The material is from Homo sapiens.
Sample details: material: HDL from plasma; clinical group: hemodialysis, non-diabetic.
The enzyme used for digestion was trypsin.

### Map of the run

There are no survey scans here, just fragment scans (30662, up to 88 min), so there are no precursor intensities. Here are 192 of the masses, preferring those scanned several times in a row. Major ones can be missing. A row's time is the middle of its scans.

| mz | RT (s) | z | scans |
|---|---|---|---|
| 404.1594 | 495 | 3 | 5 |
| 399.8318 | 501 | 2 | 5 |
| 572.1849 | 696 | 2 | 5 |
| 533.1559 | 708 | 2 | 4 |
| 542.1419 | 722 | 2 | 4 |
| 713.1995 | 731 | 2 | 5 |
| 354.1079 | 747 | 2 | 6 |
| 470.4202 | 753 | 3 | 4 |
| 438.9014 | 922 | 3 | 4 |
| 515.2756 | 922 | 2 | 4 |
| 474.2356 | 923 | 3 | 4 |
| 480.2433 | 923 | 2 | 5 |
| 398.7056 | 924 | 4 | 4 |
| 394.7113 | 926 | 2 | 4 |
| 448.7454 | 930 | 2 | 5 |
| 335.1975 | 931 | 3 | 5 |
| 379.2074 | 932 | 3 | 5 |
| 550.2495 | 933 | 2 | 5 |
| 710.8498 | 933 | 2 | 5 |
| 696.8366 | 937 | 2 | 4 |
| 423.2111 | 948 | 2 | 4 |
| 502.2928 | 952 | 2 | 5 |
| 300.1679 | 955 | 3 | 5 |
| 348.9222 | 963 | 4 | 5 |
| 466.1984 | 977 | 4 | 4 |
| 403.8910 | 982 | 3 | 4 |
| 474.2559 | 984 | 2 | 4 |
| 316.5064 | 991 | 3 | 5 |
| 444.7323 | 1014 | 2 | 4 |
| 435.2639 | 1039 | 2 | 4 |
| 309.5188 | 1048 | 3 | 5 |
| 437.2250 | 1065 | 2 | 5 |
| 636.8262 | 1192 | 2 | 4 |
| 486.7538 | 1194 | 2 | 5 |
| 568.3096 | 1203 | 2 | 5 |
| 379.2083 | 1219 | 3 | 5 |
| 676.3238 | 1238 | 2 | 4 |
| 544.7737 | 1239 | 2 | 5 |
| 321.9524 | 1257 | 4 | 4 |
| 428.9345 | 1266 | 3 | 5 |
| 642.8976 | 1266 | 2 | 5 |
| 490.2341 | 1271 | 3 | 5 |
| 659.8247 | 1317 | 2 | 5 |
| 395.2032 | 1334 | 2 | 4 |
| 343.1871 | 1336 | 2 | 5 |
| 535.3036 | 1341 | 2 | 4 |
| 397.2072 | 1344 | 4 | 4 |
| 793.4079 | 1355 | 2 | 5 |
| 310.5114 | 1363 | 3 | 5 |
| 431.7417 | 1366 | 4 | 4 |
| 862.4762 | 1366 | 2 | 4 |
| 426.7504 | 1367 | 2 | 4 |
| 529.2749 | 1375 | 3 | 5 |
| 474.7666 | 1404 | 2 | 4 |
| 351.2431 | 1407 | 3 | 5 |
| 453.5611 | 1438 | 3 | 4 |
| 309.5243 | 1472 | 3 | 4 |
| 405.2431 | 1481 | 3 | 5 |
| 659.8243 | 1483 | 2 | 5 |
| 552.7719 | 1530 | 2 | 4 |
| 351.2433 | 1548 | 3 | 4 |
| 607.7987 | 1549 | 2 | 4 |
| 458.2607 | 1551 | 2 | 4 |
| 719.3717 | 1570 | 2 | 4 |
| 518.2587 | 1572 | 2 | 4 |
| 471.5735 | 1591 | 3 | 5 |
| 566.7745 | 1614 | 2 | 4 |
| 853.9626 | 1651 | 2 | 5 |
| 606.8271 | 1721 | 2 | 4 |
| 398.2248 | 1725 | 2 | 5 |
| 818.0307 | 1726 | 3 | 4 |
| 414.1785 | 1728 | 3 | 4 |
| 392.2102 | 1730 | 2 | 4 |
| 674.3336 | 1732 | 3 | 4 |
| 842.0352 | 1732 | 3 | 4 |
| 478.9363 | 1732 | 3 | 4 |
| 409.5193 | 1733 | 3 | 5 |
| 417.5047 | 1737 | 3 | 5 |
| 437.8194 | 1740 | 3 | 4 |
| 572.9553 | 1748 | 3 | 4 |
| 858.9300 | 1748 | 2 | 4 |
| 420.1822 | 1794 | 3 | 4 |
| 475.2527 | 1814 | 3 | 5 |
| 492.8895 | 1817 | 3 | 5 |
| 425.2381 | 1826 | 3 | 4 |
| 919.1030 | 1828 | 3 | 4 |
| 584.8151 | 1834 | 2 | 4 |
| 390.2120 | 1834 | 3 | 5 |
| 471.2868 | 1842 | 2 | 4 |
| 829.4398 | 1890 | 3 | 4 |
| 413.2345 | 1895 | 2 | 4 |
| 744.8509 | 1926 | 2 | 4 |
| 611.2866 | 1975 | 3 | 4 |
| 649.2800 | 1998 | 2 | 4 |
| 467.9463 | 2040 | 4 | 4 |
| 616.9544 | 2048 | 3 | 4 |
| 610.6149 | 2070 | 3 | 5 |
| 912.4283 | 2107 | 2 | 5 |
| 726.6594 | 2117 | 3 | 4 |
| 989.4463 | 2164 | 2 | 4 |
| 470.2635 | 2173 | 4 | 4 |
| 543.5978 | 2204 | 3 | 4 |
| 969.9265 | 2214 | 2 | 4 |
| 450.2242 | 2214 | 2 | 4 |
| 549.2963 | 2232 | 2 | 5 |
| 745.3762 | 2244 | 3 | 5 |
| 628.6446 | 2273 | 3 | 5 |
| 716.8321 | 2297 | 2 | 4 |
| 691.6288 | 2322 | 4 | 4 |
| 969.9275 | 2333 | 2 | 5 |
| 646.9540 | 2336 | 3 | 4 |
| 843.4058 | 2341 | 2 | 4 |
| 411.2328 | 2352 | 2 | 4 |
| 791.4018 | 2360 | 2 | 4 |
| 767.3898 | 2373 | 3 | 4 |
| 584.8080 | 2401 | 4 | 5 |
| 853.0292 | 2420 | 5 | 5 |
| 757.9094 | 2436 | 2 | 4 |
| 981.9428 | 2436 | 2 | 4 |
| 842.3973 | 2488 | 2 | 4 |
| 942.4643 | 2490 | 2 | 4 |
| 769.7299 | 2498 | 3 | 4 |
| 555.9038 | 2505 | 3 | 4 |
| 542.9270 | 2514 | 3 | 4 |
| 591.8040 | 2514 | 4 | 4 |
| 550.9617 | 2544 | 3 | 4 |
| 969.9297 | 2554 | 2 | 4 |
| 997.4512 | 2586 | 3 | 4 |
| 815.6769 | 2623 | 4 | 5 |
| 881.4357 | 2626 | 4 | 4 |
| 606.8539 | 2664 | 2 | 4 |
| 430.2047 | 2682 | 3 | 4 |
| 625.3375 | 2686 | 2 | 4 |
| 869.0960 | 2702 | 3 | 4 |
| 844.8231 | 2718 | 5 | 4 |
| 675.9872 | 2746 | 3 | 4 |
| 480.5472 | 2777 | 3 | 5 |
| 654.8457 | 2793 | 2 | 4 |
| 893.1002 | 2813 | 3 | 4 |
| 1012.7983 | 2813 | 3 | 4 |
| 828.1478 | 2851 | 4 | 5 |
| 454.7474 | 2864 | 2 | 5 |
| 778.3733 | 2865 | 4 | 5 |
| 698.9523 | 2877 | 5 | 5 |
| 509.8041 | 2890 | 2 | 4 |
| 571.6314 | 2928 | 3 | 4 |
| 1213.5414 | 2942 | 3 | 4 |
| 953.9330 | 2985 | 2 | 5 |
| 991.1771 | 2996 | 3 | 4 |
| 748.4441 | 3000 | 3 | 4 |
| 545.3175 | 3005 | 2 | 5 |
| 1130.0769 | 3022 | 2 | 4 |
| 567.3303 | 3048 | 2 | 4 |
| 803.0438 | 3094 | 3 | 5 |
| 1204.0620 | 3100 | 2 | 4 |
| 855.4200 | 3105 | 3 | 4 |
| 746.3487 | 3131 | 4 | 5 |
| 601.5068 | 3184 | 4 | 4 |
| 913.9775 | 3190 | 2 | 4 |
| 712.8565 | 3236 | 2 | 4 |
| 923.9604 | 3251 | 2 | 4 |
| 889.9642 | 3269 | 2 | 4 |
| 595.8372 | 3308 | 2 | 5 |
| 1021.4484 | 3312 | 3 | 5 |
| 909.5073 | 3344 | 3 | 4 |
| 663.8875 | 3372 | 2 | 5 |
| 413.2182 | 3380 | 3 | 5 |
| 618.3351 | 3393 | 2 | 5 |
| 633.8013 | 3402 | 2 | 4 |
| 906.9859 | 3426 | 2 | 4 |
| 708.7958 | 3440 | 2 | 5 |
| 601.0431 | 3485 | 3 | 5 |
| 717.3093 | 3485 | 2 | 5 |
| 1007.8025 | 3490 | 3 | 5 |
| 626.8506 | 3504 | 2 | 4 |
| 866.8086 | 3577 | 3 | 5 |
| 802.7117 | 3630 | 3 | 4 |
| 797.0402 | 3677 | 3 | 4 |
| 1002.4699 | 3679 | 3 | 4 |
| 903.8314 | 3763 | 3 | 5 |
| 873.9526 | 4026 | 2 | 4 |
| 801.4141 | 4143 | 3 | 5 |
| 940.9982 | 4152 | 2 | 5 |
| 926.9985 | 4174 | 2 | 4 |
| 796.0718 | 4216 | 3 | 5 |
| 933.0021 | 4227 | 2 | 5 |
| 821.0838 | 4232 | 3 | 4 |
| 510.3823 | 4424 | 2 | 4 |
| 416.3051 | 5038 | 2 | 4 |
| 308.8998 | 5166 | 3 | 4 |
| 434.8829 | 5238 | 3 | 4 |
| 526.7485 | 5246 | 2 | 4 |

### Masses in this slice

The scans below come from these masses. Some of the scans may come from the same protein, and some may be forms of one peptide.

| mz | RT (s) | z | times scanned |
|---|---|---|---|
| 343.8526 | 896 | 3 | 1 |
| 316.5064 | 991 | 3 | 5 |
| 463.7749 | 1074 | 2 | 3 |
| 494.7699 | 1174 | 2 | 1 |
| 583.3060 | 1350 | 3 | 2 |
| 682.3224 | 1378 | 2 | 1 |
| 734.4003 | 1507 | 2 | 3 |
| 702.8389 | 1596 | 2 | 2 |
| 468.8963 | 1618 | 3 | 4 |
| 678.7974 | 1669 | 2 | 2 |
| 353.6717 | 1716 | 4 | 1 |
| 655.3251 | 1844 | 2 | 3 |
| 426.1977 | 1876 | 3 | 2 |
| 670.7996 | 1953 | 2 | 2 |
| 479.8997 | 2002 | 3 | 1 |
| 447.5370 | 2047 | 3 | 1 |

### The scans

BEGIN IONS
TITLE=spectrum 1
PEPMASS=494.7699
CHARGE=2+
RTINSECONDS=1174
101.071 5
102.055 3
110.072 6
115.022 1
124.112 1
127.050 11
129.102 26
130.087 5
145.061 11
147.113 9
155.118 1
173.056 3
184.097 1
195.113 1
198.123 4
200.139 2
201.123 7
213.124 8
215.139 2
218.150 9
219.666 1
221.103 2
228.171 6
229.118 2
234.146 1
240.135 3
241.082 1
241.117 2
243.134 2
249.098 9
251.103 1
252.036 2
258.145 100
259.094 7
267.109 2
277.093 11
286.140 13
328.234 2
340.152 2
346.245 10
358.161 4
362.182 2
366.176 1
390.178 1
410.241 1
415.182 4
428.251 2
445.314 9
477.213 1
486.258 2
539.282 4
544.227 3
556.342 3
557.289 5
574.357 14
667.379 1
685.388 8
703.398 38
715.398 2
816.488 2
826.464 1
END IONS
Leading candidate: (cam)-DLEEVKAK
Assignment confidence: more likely than not
Other candidates: D(cam)LEEVKAK (less likely)
Protein: Apolipoprotein A-I (APOA1, P02647)
Interpreted peaks (best match):
147.113	y1
218.150	y2
346.245	y3
445.314	y4
574.357	y5
703.398	y6
816.488	y7
173.056	b1
286.140	b2
415.182	b3
544.227	b4
129.102	y1-18
130.087	y1-17
200.139	y2-18
201.123	y2-17
328.234	y3-18
556.342	y5-18
685.388	y6-18
145.061	a1
258.145	a2
486.258	parent-17^2
215.139	internal LE-28
228.171	internal VK
229.118	internal EV
241.082	internal EE-18
243.134	internal LE
259.094	internal EE
340.152	internal EEV-18
358.161	internal EEV
428.251	internal EVKA
102.055	immonium E

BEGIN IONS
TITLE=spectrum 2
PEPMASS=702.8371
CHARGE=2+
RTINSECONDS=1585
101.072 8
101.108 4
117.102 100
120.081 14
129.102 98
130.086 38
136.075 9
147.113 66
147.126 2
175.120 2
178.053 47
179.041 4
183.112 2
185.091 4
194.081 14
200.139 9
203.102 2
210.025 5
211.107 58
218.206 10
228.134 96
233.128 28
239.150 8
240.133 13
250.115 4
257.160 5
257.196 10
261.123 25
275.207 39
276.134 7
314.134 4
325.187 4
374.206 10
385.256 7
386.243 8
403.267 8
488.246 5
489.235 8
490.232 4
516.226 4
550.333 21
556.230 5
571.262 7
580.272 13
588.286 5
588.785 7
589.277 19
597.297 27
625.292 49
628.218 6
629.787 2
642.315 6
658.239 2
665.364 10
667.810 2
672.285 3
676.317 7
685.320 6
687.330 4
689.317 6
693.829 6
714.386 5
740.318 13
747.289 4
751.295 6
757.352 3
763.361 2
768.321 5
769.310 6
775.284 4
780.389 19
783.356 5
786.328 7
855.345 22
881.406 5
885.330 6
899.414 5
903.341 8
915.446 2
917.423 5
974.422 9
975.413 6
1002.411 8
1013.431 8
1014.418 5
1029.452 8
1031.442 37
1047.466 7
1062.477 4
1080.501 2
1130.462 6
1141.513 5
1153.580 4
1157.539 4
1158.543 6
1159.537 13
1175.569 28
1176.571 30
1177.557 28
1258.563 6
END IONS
Leading candidate: unidentified

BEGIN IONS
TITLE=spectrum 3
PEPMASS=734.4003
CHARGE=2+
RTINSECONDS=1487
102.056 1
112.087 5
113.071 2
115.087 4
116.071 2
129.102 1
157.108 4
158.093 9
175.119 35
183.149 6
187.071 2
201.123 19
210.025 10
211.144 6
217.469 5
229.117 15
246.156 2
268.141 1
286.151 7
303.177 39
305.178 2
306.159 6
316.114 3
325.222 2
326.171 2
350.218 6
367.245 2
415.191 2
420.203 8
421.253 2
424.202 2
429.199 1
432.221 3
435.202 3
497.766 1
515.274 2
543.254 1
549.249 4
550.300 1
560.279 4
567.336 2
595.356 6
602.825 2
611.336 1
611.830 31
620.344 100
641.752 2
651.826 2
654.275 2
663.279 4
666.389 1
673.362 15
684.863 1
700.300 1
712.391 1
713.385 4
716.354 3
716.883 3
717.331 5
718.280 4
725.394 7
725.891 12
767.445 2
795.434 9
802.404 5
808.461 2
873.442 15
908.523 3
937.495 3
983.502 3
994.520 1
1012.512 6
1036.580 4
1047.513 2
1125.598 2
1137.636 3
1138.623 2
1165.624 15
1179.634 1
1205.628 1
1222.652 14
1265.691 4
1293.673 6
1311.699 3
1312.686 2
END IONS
Leading candidate: VEPLRAELQEGAR
Assignment confidence: almost certain
Protein: Apolipoprotein A-I (APOA1, P02647)
Interpreted peaks:
175.119	y1
246.156	y2
303.177	y3
432.221	y4
560.279	y5
673.362	y6
802.404	y7
873.442	y8
515.274	y9^2
620.344	y11^2
684.863	y12^2
229.117	b2
326.171	b3
595.356	b5
666.389	b6
795.434	b7
908.523	b8
1036.580	b9
1165.624	b10
1222.652	b11
611.830	b11^2
1293.673	b12
157.108	y1-18
158.093	y1-17
286.151	y3-17
415.191	y4-17
543.254	y5-17
1012.512	y9-17
1125.598	y10-17
611.336	y11-18^2
1205.628	b11-17
602.825	b11-18^2
201.123	a2
767.445	a7
1265.691	a12
725.394	parent-18^2
725.891	parent-17^2
183.149	internal PL-28
187.071	internal EG
211.144	internal PL
367.245	internal PLR
102.056	immonium E
112.087	immonium R-17

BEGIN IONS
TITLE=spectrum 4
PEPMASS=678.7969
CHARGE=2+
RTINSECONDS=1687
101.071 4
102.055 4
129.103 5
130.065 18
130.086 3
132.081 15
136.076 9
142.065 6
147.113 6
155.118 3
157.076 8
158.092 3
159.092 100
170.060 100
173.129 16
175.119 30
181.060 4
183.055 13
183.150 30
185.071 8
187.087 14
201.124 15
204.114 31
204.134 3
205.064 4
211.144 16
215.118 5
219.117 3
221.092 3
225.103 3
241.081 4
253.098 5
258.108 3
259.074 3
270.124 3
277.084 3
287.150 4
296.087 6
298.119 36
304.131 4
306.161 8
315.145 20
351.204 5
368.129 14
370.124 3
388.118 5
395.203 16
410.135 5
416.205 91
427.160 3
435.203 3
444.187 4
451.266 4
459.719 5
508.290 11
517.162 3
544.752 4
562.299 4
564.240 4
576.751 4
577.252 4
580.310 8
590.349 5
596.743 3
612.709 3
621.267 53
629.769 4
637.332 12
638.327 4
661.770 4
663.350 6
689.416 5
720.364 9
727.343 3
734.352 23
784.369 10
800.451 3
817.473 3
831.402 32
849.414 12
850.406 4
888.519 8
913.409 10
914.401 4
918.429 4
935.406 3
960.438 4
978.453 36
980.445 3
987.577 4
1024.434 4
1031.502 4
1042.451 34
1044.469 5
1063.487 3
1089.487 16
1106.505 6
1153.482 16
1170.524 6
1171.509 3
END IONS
Leading candidate: WQEE(cam)M(ox)ELYR
Assignment confidence: less likely
Other candidates: WQEEM(ox)E(cam)LYR (less likely)
Protein: Apolipoprotein A-I (APOA1, P02647), if the peptide is right
Interpreted peaks (best match):
175.119	y1
451.266	y3
580.310	y4
727.343	y5
913.409	y6
1042.451	y7
315.145	b2
444.187	b3
158.092	y1-17
562.299	y4-18
663.350	y5-64
849.414	y6-64
978.453	y7-64
1024.434	y7-18
1106.505	y8-64
1153.482	y8-17
576.751	y8-18^2
298.119	b2-17
427.160	b3-17
287.150	a2
101.071	immonium Q
102.055	immonium E
136.076	immonium Y
159.092	immonium W
577.252	y8-18^2+i

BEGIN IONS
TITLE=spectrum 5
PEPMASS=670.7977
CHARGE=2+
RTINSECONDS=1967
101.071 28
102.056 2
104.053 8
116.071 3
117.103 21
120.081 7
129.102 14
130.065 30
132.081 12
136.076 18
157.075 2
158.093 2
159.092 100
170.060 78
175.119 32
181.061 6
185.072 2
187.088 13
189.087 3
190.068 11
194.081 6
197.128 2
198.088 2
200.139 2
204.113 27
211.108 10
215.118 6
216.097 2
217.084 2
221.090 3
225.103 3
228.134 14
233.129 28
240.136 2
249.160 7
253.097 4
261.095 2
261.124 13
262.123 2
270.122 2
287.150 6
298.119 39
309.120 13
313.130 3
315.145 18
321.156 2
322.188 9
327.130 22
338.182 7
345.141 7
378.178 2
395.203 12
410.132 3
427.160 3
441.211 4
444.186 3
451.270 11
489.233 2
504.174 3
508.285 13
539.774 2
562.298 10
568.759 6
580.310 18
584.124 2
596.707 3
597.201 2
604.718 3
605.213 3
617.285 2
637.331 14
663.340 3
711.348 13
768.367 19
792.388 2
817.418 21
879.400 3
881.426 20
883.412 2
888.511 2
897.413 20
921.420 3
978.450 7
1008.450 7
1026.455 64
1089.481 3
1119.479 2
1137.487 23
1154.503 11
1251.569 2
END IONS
Leading candidate: WQEE(cam)MELYR
Assignment confidence: about even
Other candidates: WQEEM(cam)ELYR (less likely)
Protein: Apolipoprotein A-I (APOA1, P02647), if the peptide is right
Interpreted peaks (best match):
175.119	y1
338.182	y2
451.270	y3
580.310	y4
711.348	y5
897.413	y6
1026.455	y7
1154.503	y8
315.145	b2
444.186	b3
158.093	y1-17
321.156	y2-17
562.298	y4-18
879.400	y6-18
1008.450	y7-18
1137.487	y8-17
568.759	y8-18^2
298.119	b2-17
427.160	b3-17
287.150	a2
101.071	immonium Q
102.056	immonium E
104.053	immonium M
136.076	immonium Y
159.092	immonium W

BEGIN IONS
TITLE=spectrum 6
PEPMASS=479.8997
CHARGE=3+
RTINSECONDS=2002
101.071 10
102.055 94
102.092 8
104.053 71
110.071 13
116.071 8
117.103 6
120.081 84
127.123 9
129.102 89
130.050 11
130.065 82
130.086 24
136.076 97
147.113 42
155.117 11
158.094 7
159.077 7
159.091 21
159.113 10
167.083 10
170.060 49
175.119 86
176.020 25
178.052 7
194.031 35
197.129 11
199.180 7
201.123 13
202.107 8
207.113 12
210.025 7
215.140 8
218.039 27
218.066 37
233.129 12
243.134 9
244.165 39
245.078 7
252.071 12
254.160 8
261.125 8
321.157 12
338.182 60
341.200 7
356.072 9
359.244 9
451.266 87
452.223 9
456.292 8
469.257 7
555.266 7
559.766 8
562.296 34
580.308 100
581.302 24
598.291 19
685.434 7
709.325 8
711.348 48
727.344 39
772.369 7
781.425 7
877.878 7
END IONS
Leading candidate: (+26)-KWQEEMELYR
Assignment confidence: more likely than not
Protein: Apolipoprotein A-I (APOA1, P02647), if the peptide is right
Interpreted peaks:
175.119	y1
338.182	y2
451.266	y3
580.308	y4
711.348	y5
155.117	b1
341.200	b2
469.257	b3
598.291	b4
727.344	b5
158.094	y1-17
321.157	y2-17
562.296	y4-18
452.223	b3-17
709.325	b5-18
127.123	a1
215.140	internal EL-28
243.134	internal EL
101.071	immonium Q
102.055	immonium E
104.053	immonium M
136.076	immonium Y
159.091	immonium W

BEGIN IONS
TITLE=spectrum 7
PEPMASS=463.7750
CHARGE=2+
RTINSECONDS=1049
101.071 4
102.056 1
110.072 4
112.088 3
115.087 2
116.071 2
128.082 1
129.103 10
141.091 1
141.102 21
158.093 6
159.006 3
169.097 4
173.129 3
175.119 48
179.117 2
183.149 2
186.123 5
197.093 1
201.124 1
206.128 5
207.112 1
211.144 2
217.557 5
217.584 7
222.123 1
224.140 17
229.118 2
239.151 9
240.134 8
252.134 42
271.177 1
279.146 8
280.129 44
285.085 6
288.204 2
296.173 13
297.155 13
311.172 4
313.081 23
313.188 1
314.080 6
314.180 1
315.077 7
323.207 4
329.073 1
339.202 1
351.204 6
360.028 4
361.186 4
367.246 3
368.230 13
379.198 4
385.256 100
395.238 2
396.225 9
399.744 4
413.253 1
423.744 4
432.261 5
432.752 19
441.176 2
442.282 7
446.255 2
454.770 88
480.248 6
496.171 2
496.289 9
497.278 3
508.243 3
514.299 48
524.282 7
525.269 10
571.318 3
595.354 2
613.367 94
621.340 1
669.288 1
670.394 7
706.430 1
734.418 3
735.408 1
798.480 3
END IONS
Leading candidate: QK(cam)VEPLR
Assignment confidence: highly likely
Protein: Apolipoprotein A-I (APOA1, P02647)
Interpreted peaks:
175.119	y1
288.204	y2
385.256	y3
514.299	y4
613.367	y5
798.480	y6
399.744	y6^2
314.180	b2
413.253	b3
158.093	y1-17
271.177	y2-17
367.246	y3-18
368.230	y3-17
496.289	y4-18
497.278	y4-17
595.354	y5-18
296.173	b2-18
297.155	b2-17
395.238	b3-18
396.225	b3-17
524.282	b4-18
525.269	b4-17
621.340	b5-18
311.172	b5-18^2
734.418	b6-18
735.408	b6-17
101.071	a1
454.770	parent-18^2
183.149	internal PL-28
201.124	internal VE-28
211.144	internal PL
229.118	internal VE
102.056	immonium E
112.088	immonium R-17

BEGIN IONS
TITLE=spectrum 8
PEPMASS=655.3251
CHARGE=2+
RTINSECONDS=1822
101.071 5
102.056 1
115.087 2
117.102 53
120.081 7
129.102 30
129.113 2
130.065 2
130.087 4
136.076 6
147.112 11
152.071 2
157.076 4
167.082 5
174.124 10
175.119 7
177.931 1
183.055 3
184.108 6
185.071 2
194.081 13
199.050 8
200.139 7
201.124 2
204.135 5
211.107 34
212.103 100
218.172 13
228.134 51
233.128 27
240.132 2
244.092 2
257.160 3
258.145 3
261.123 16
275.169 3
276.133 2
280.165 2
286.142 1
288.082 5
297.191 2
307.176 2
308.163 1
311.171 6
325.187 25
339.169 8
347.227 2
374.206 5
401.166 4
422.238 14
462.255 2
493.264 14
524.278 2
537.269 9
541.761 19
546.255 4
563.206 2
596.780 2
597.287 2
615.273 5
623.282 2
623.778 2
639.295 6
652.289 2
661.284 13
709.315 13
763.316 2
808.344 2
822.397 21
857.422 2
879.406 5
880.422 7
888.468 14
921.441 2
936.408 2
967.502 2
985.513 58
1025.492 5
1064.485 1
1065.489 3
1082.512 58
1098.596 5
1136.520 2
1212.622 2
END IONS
Leading candidate: VQPYLD(cam)DFQK
Assignment confidence: more likely than not
Protein: Apolipoprotein A-I (APOA1, P02647), if the peptide is right
Interpreted peaks:
147.112	y1
275.169	y2
422.238	y3
537.269	y4
709.315	y5
822.397	y6
1082.512	y8
541.761	y8^2
228.134	b2
325.187	b3
129.102	y1-18
130.087	y1-17
257.160	y2-18
258.145	y2-17
1065.489	y8-17
596.780	y9-18^2
211.107	b2-17
307.176	b3-18
308.163	b3-17
200.139	a2
297.191	a3
374.206	internal PYL
401.166	internal LD(cam)D
546.255	internal PYLD(cam)
563.206	internal D(cam)DFQ
661.284	internal PYLD(cam)D
101.071	immonium Q
120.081	immonium F
136.076	immonium Y
597.287	y9-18^2+i

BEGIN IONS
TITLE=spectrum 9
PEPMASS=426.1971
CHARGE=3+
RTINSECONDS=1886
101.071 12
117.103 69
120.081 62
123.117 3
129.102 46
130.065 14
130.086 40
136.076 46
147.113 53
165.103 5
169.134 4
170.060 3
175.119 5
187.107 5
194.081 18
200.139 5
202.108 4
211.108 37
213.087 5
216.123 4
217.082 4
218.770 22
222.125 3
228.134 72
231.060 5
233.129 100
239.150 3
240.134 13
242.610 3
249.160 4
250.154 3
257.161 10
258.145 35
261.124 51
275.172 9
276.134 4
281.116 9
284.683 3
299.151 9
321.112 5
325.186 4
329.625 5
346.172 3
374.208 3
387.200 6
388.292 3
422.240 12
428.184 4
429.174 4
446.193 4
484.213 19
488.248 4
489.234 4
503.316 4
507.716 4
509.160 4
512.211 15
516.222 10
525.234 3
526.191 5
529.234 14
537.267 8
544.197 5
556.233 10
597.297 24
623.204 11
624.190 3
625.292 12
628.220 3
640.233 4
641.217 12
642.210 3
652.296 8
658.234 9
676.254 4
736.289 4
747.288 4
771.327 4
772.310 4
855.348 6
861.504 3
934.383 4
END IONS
Leading candidate: VQPYLDDFQK and an aluminium ion in place of three protons (+23.958 Da), position not fixed by the fragments
Assignment confidence: highly likely
Protein: Apolipoprotein A-I (APOA1, P02647)
Interpreted peaks:
147.113	y1
275.172	y2
422.240	y3
281.116	y4^2
676.254	y5
525.234	y8^2
228.134	b2
325.186	b3
488.248	b4
855.348	b7
129.102	y1-18
130.086	y1-17
257.161	y2-18
258.145	y2-17
544.197	y4-17
658.234	y5-18
329.625	y5-18^2
771.327	y6-18
772.310	y6-17
934.383	y7-18
516.222	y8-18^2
211.108	b2-17
200.139	a2
233.129	internal PY-28
261.124	internal PY
276.134	internal FQ
374.208	internal PYL
489.234	internal PYLD
628.220	internal PYLDD(al)
101.071	immonium Q
120.081	immonium F
136.076	immonium Y

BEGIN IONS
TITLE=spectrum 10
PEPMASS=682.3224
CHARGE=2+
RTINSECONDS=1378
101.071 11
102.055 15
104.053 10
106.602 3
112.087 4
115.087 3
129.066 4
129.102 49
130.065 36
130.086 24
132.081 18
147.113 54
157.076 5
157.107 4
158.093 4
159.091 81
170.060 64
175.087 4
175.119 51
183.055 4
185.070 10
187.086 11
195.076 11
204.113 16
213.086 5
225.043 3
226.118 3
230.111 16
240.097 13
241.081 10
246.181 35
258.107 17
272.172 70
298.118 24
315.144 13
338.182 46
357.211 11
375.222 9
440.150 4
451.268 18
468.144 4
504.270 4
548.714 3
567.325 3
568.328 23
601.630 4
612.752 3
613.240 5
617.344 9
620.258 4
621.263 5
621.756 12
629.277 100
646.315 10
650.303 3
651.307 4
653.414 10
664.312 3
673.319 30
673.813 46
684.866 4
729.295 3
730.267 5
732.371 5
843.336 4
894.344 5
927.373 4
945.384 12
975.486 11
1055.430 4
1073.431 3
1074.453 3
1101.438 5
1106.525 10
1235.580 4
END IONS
Leading candidate: QEMS(fo)KDLEEVK
Assignment confidence: about even
Other candidates: QEMSK(fo)DLEEVK (less likely)
Protein: Apolipoprotein A-I (APOA1, P02647)
Interpreted peaks (best match):
147.113	y1
246.181	y2
375.222	y3
504.270	y4
617.344	y5
732.371	y6
975.486	y8
1106.525	y9
1235.580	y10
258.107	b2
129.102	y1-18
130.086	y1-17
357.211	y3-18
240.097	b2-18
241.081	b2-17
729.295	b6-18
730.267	b6-17
843.336	b7-17
1101.438	b9-17
101.071	a1
230.111	a2
673.319	parent-18^2
673.813	parent-17^2
102.055	immonium E
104.053	immonium M

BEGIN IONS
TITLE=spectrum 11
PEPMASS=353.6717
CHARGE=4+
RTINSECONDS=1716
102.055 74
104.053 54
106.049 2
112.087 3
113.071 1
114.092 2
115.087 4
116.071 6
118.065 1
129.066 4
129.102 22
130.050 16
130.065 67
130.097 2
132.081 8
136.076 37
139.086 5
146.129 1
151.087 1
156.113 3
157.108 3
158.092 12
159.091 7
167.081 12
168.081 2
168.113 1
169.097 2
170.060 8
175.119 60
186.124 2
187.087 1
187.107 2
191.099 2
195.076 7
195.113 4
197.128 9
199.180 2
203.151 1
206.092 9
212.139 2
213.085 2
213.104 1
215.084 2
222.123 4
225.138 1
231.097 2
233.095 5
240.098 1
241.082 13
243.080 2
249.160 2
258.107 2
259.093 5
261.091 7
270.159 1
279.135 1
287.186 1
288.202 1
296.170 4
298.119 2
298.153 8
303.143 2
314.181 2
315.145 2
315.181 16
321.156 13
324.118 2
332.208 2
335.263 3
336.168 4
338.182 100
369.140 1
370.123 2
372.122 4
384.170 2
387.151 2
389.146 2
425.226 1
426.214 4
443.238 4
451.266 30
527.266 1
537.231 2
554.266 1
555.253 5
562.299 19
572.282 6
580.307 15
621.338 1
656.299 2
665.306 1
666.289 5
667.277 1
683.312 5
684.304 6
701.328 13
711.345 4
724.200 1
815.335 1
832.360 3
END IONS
Leading candidate: KWQEEMELYR
Assignment confidence: almost certain
Protein: Apolipoprotein A-I (APOA1, P02647)
Interpreted peaks:
175.119	y1
338.182	y2
451.266	y3
580.307	y4
711.345	y5
315.181	b2
158.092	b2^2
443.238	b3
222.123	b3^2
572.282	b4
701.328	b5
832.360	b6
157.108	y1-18
321.156	y2-17
562.299	y4-18
298.153	b2-17
425.226	b3-18
426.214	b3-17
554.266	b4-18
555.253	b4-17
683.312	b5-18
684.304	b5-17
815.335	b6-17
287.186	a2
231.097	internal EE-28
233.095	internal EM-28
240.098	internal QE-18
241.082	internal EE-18
243.080	internal EM-18
258.107	internal QE
259.093	internal EE
261.091	internal EM
315.145	internal WQ
369.140	internal QEE-18
387.151	internal QEE
102.055	immonium E
104.053	immonium M
112.087	immonium R-17
136.076	immonium Y
159.091	immonium W

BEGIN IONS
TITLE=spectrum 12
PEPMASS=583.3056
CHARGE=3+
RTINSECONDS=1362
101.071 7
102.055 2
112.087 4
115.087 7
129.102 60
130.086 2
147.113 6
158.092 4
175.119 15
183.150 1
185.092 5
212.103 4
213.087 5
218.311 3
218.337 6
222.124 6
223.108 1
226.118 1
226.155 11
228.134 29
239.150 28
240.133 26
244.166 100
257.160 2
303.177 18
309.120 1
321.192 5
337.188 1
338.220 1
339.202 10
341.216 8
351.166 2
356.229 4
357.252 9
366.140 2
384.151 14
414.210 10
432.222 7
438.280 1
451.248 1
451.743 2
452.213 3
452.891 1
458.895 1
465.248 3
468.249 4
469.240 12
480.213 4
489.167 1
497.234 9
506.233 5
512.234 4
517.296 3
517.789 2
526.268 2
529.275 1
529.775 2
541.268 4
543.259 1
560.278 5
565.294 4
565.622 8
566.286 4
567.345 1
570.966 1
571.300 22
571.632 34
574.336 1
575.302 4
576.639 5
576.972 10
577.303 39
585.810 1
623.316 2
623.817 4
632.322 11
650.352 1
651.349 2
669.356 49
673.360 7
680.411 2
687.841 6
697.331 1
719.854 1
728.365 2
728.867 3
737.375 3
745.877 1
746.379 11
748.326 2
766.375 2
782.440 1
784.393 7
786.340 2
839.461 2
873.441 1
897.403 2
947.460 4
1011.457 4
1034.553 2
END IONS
Against scan 3, this peptide measures about 280.11 Da heavier. Recurring here: that scan's y1, y3, y4, y5 and y6.
Leading candidate: QKVEPLRAELQEGAR with an aluminium ion in place of three protons (+23.958 Da); the site is not settled
Assignment confidence: highly likely
Protein: Apolipoprotein A-I (APOA1, P02647)
Interpreted peaks:
175.119	y1
303.177	y3
432.222	y4
560.278	y5
673.360	y6
337.188	y6^2
897.403	y8
632.322	y11^2
746.379	y13^2
257.160	b2
356.229	b3
158.092	y1-17
414.210	y4-18
623.316	y11-18^2
687.841	y12-18^2
737.375	y13-18^2
239.150	b2-18
240.133	b2-17
338.220	b3-18
339.202	b3-17
468.249	b4-17
565.294	b5-17
529.275	b9-18^2
585.810	b10-18^2
101.071	a1
577.303	parent-18^3
438.280	internal PLRA
102.055	immonium E
112.087	immonium R-17
529.775	b9-18^2+i

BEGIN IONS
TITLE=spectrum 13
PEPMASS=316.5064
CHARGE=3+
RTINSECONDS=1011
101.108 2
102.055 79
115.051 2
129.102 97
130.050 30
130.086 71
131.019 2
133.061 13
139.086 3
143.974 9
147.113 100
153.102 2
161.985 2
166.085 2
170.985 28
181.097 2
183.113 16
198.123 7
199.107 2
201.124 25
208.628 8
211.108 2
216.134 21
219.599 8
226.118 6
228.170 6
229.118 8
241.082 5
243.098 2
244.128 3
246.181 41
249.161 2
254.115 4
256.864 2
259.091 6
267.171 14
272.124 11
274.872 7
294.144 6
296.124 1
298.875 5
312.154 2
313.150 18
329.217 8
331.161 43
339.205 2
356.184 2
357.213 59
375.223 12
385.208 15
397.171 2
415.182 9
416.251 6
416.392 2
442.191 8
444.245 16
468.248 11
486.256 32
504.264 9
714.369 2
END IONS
Leading candidate: SKDLEEVK
Assignment confidence: almost certain
Protein: Apolipoprotein A-I (APOA1, P02647)
Interpreted peaks:
147.113	y1
246.181	y2
375.223	y3
504.264	y4
216.134	b2
331.161	b3
166.085	b3^2
444.245	b4
129.102	y1-18
130.086	y1-17
228.170	y2-18
357.213	y3-18
486.256	y4-18
714.369	y6-18
198.123	b2-18
199.107	b2-17
313.150	b3-18
416.251	a4
201.124	internal DL-28
229.118	internal DL
241.082	internal EE-18
244.128	internal KD
259.091	internal EE
101.108	immonium K
102.055	immonium E

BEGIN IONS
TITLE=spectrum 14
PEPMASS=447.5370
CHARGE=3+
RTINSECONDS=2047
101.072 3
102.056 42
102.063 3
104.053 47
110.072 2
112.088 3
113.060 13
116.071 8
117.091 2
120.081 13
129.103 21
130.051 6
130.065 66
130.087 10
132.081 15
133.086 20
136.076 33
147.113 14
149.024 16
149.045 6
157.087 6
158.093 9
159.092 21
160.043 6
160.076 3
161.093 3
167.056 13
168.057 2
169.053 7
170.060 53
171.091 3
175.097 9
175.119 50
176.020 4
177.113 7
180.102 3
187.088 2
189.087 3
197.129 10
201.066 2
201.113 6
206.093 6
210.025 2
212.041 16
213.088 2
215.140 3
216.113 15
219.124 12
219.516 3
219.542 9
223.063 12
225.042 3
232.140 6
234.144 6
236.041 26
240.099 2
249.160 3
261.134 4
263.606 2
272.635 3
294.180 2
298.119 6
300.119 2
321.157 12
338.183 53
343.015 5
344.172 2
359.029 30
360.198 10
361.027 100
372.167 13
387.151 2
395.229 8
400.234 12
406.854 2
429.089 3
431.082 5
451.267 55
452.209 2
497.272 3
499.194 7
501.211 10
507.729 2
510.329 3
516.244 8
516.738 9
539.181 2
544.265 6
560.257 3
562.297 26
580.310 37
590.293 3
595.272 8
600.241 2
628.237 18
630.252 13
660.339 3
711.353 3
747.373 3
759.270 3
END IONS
Relative to scan 11, this peptide measures about 71.07 Da lighter. Recurring here: scan 11's y1, y2, y3, y4 and y5. Shifted by that mass: that scan's b3 to 372.167 (b2 here), b4 to 501.211 (b3 here), b5 to 630.252 (b4 here).
Leading candidate: (cam)-WQEEMELYR
Assignment confidence: more likely than not
Protein: Apolipoprotein A-I (APOA1, P02647), if the peptide is right
Interpreted peaks:
175.119	y1
338.183	y2
451.267	y3
580.310	y4
711.353	y5
372.167	b2
501.211	b3
630.252	b4
158.093	y1-17
321.157	y2-17
562.297	y4-18
216.113	a1
344.172	a2
387.151	internal QEE
101.072	immonium Q
102.056	immonium E
104.053	immonium M
112.088	immonium R-17
136.076	immonium Y
159.092	immonium W

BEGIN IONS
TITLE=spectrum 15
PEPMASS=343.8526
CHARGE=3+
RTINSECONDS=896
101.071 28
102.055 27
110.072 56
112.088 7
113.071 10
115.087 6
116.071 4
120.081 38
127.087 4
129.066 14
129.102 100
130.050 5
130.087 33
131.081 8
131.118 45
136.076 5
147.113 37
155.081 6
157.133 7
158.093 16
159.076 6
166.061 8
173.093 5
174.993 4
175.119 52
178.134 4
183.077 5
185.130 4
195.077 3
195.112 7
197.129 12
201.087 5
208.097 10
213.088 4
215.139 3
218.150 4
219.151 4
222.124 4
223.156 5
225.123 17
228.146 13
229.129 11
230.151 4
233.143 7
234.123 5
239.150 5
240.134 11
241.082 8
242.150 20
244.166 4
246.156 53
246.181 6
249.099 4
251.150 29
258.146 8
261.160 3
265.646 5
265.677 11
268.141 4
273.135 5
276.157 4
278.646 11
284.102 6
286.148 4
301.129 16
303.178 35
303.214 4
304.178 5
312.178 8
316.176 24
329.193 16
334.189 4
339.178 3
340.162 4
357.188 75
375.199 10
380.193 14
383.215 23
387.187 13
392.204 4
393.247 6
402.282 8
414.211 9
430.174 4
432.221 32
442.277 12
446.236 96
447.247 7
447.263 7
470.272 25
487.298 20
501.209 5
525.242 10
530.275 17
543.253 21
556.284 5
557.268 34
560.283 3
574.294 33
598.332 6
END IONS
Compared with scan 3, this peptide measures about 438.25 Da lighter. The peaks in common include that scan's y1, y2, y3, y4 and y5. Moved by the same mass: scan 3's b6 to 228.146 (b2 here), b7 to 357.188 (b3 here), b8 to 470.272 (b4 here), b9 to 598.332 (b5 here).
Leading candidate: RAELQEGAR
Assignment confidence: almost certain
Protein: Apolipoprotein A-I (APOA1, P02647)
Interpreted peaks:
175.119	y1
246.156	y2
303.178	y3
432.221	y4
560.283	y5
268.141	y7^3
228.146	b2
357.188	b3
470.272	b4
598.332	b5
158.093	y1-17
229.129	y2-17
286.148	y3-17
414.211	y4-18
543.253	y5-17
339.178	b3-18
340.162	b3-17
329.193	a3
442.277	a4
101.071	immonium Q
102.055	immonium E
112.088	immonium R-17

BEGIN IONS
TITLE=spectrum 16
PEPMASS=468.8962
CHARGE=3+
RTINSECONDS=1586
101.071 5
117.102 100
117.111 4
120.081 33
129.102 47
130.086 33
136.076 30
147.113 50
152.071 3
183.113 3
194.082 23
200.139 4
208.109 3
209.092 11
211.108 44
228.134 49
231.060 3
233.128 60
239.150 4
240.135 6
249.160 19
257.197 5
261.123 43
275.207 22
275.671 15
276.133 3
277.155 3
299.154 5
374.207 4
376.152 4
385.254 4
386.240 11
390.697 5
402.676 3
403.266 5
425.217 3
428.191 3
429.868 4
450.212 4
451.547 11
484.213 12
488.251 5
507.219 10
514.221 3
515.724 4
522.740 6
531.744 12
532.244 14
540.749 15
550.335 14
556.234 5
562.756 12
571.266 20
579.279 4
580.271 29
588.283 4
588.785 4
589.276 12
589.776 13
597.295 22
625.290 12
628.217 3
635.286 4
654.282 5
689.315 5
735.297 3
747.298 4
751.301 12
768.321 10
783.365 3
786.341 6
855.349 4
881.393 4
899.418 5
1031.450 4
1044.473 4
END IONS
Against scan 9, the neutral mass is about 128.10 Da heavier. The peaks in common include scan 9's b2, b4, b7 and y1. Moved by the same mass, divided by the ion's charge: that scan's y2 to 403.266 (y3 here), y3 to 550.335 (y4 here), y8^2 to 589.276 (y9^2 here).
Leading candidate: VQPYLDDFQKK with an aluminium ion in place of three protons (+23.958 Da) (unlocalised)
Assignment confidence: highly likely
Protein: Apolipoprotein A-I (APOA1, P02647)
Interpreted peaks:
147.113	y1
275.207	y2
403.266	y3
550.335	y4
275.671	y4^2
689.315	y5
402.676	y6^2
540.749	y8^2
589.276	y9^2
228.134	b2
488.251	b4
855.349	b7
129.102	y1-18
130.086	y1-17
257.197	y2-18
385.254	y3-18
386.240	y3-17
786.341	y6-18
899.418	y7-18
450.212	y7-18^2
531.744	y8-18^2
580.271	y9-18^2
211.108	b2-17
200.139	a2
233.128	internal PY-28
249.160	internal YL-28
261.123	internal PY
276.133	internal FQ
277.155	internal YL
374.207	internal PYL
628.217	internal PYLDD(al)
101.071	immonium Q
120.081	immonium F
136.076	immonium Y
532.244	y8-18^2+i
589.776	y9^2+i

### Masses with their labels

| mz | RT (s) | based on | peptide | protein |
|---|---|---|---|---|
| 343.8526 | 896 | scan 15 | RAELQEGAR | APOA1 |
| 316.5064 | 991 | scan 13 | SKDLEEVK | APOA1 |
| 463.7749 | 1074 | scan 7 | QK(cam)VEPLR | APOA1 |
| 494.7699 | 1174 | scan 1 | (cam)-DLEEVKAK (site uncertain) | APOA1 |
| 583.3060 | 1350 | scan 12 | QKVEPLRAELQEGAR, carrying an aluminium ion in place of three protons (+23.958 Da) at an undetermined site | APOA1 |
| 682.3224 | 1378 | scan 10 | QEMS(fo)KDLEEVK (site uncertain) | APOA1 |
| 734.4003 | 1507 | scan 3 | VEPLRAELQEGAR | APOA1 |
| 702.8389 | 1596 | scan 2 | no label | - |
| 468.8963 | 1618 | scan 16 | VQPYLDDFQKK plus an aluminium ion in place of three protons (+23.958 Da), site not determined | APOA1 |
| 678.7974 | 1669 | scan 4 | WQEE(cam)M(ox)ELYR (only a guess) | APOA1, if the peptide is right |
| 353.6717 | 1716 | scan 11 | KWQEEMELYR | APOA1 |
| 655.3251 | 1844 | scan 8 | VQPYLD(cam)DFQK (uncertain) | APOA1, if the peptide is right |
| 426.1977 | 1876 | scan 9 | VQPYLDDFQK, carrying an aluminium ion in place of three protons (+23.958 Da) at an undetermined site | APOA1 |
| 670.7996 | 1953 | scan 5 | WQEE(cam)MELYR (uncertain) | APOA1, if the peptide is right |
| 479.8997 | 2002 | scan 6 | (+26)-KWQEEMELYR (uncertain) | APOA1, if the peptide is right |
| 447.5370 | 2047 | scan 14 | (cam)-WQEEMELYR (uncertain) | APOA1, if the peptide is right |

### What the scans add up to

- Scans 1, 3, 7, 9, 10, 11, 12, 13, 15 and 16: 10 peptides of Apolipoprotein A-I (APOA1, P02647). These scans cover residues 108-155 of its 267 residues. Scans 4, 5, 6, 8 and 14 may belong here too.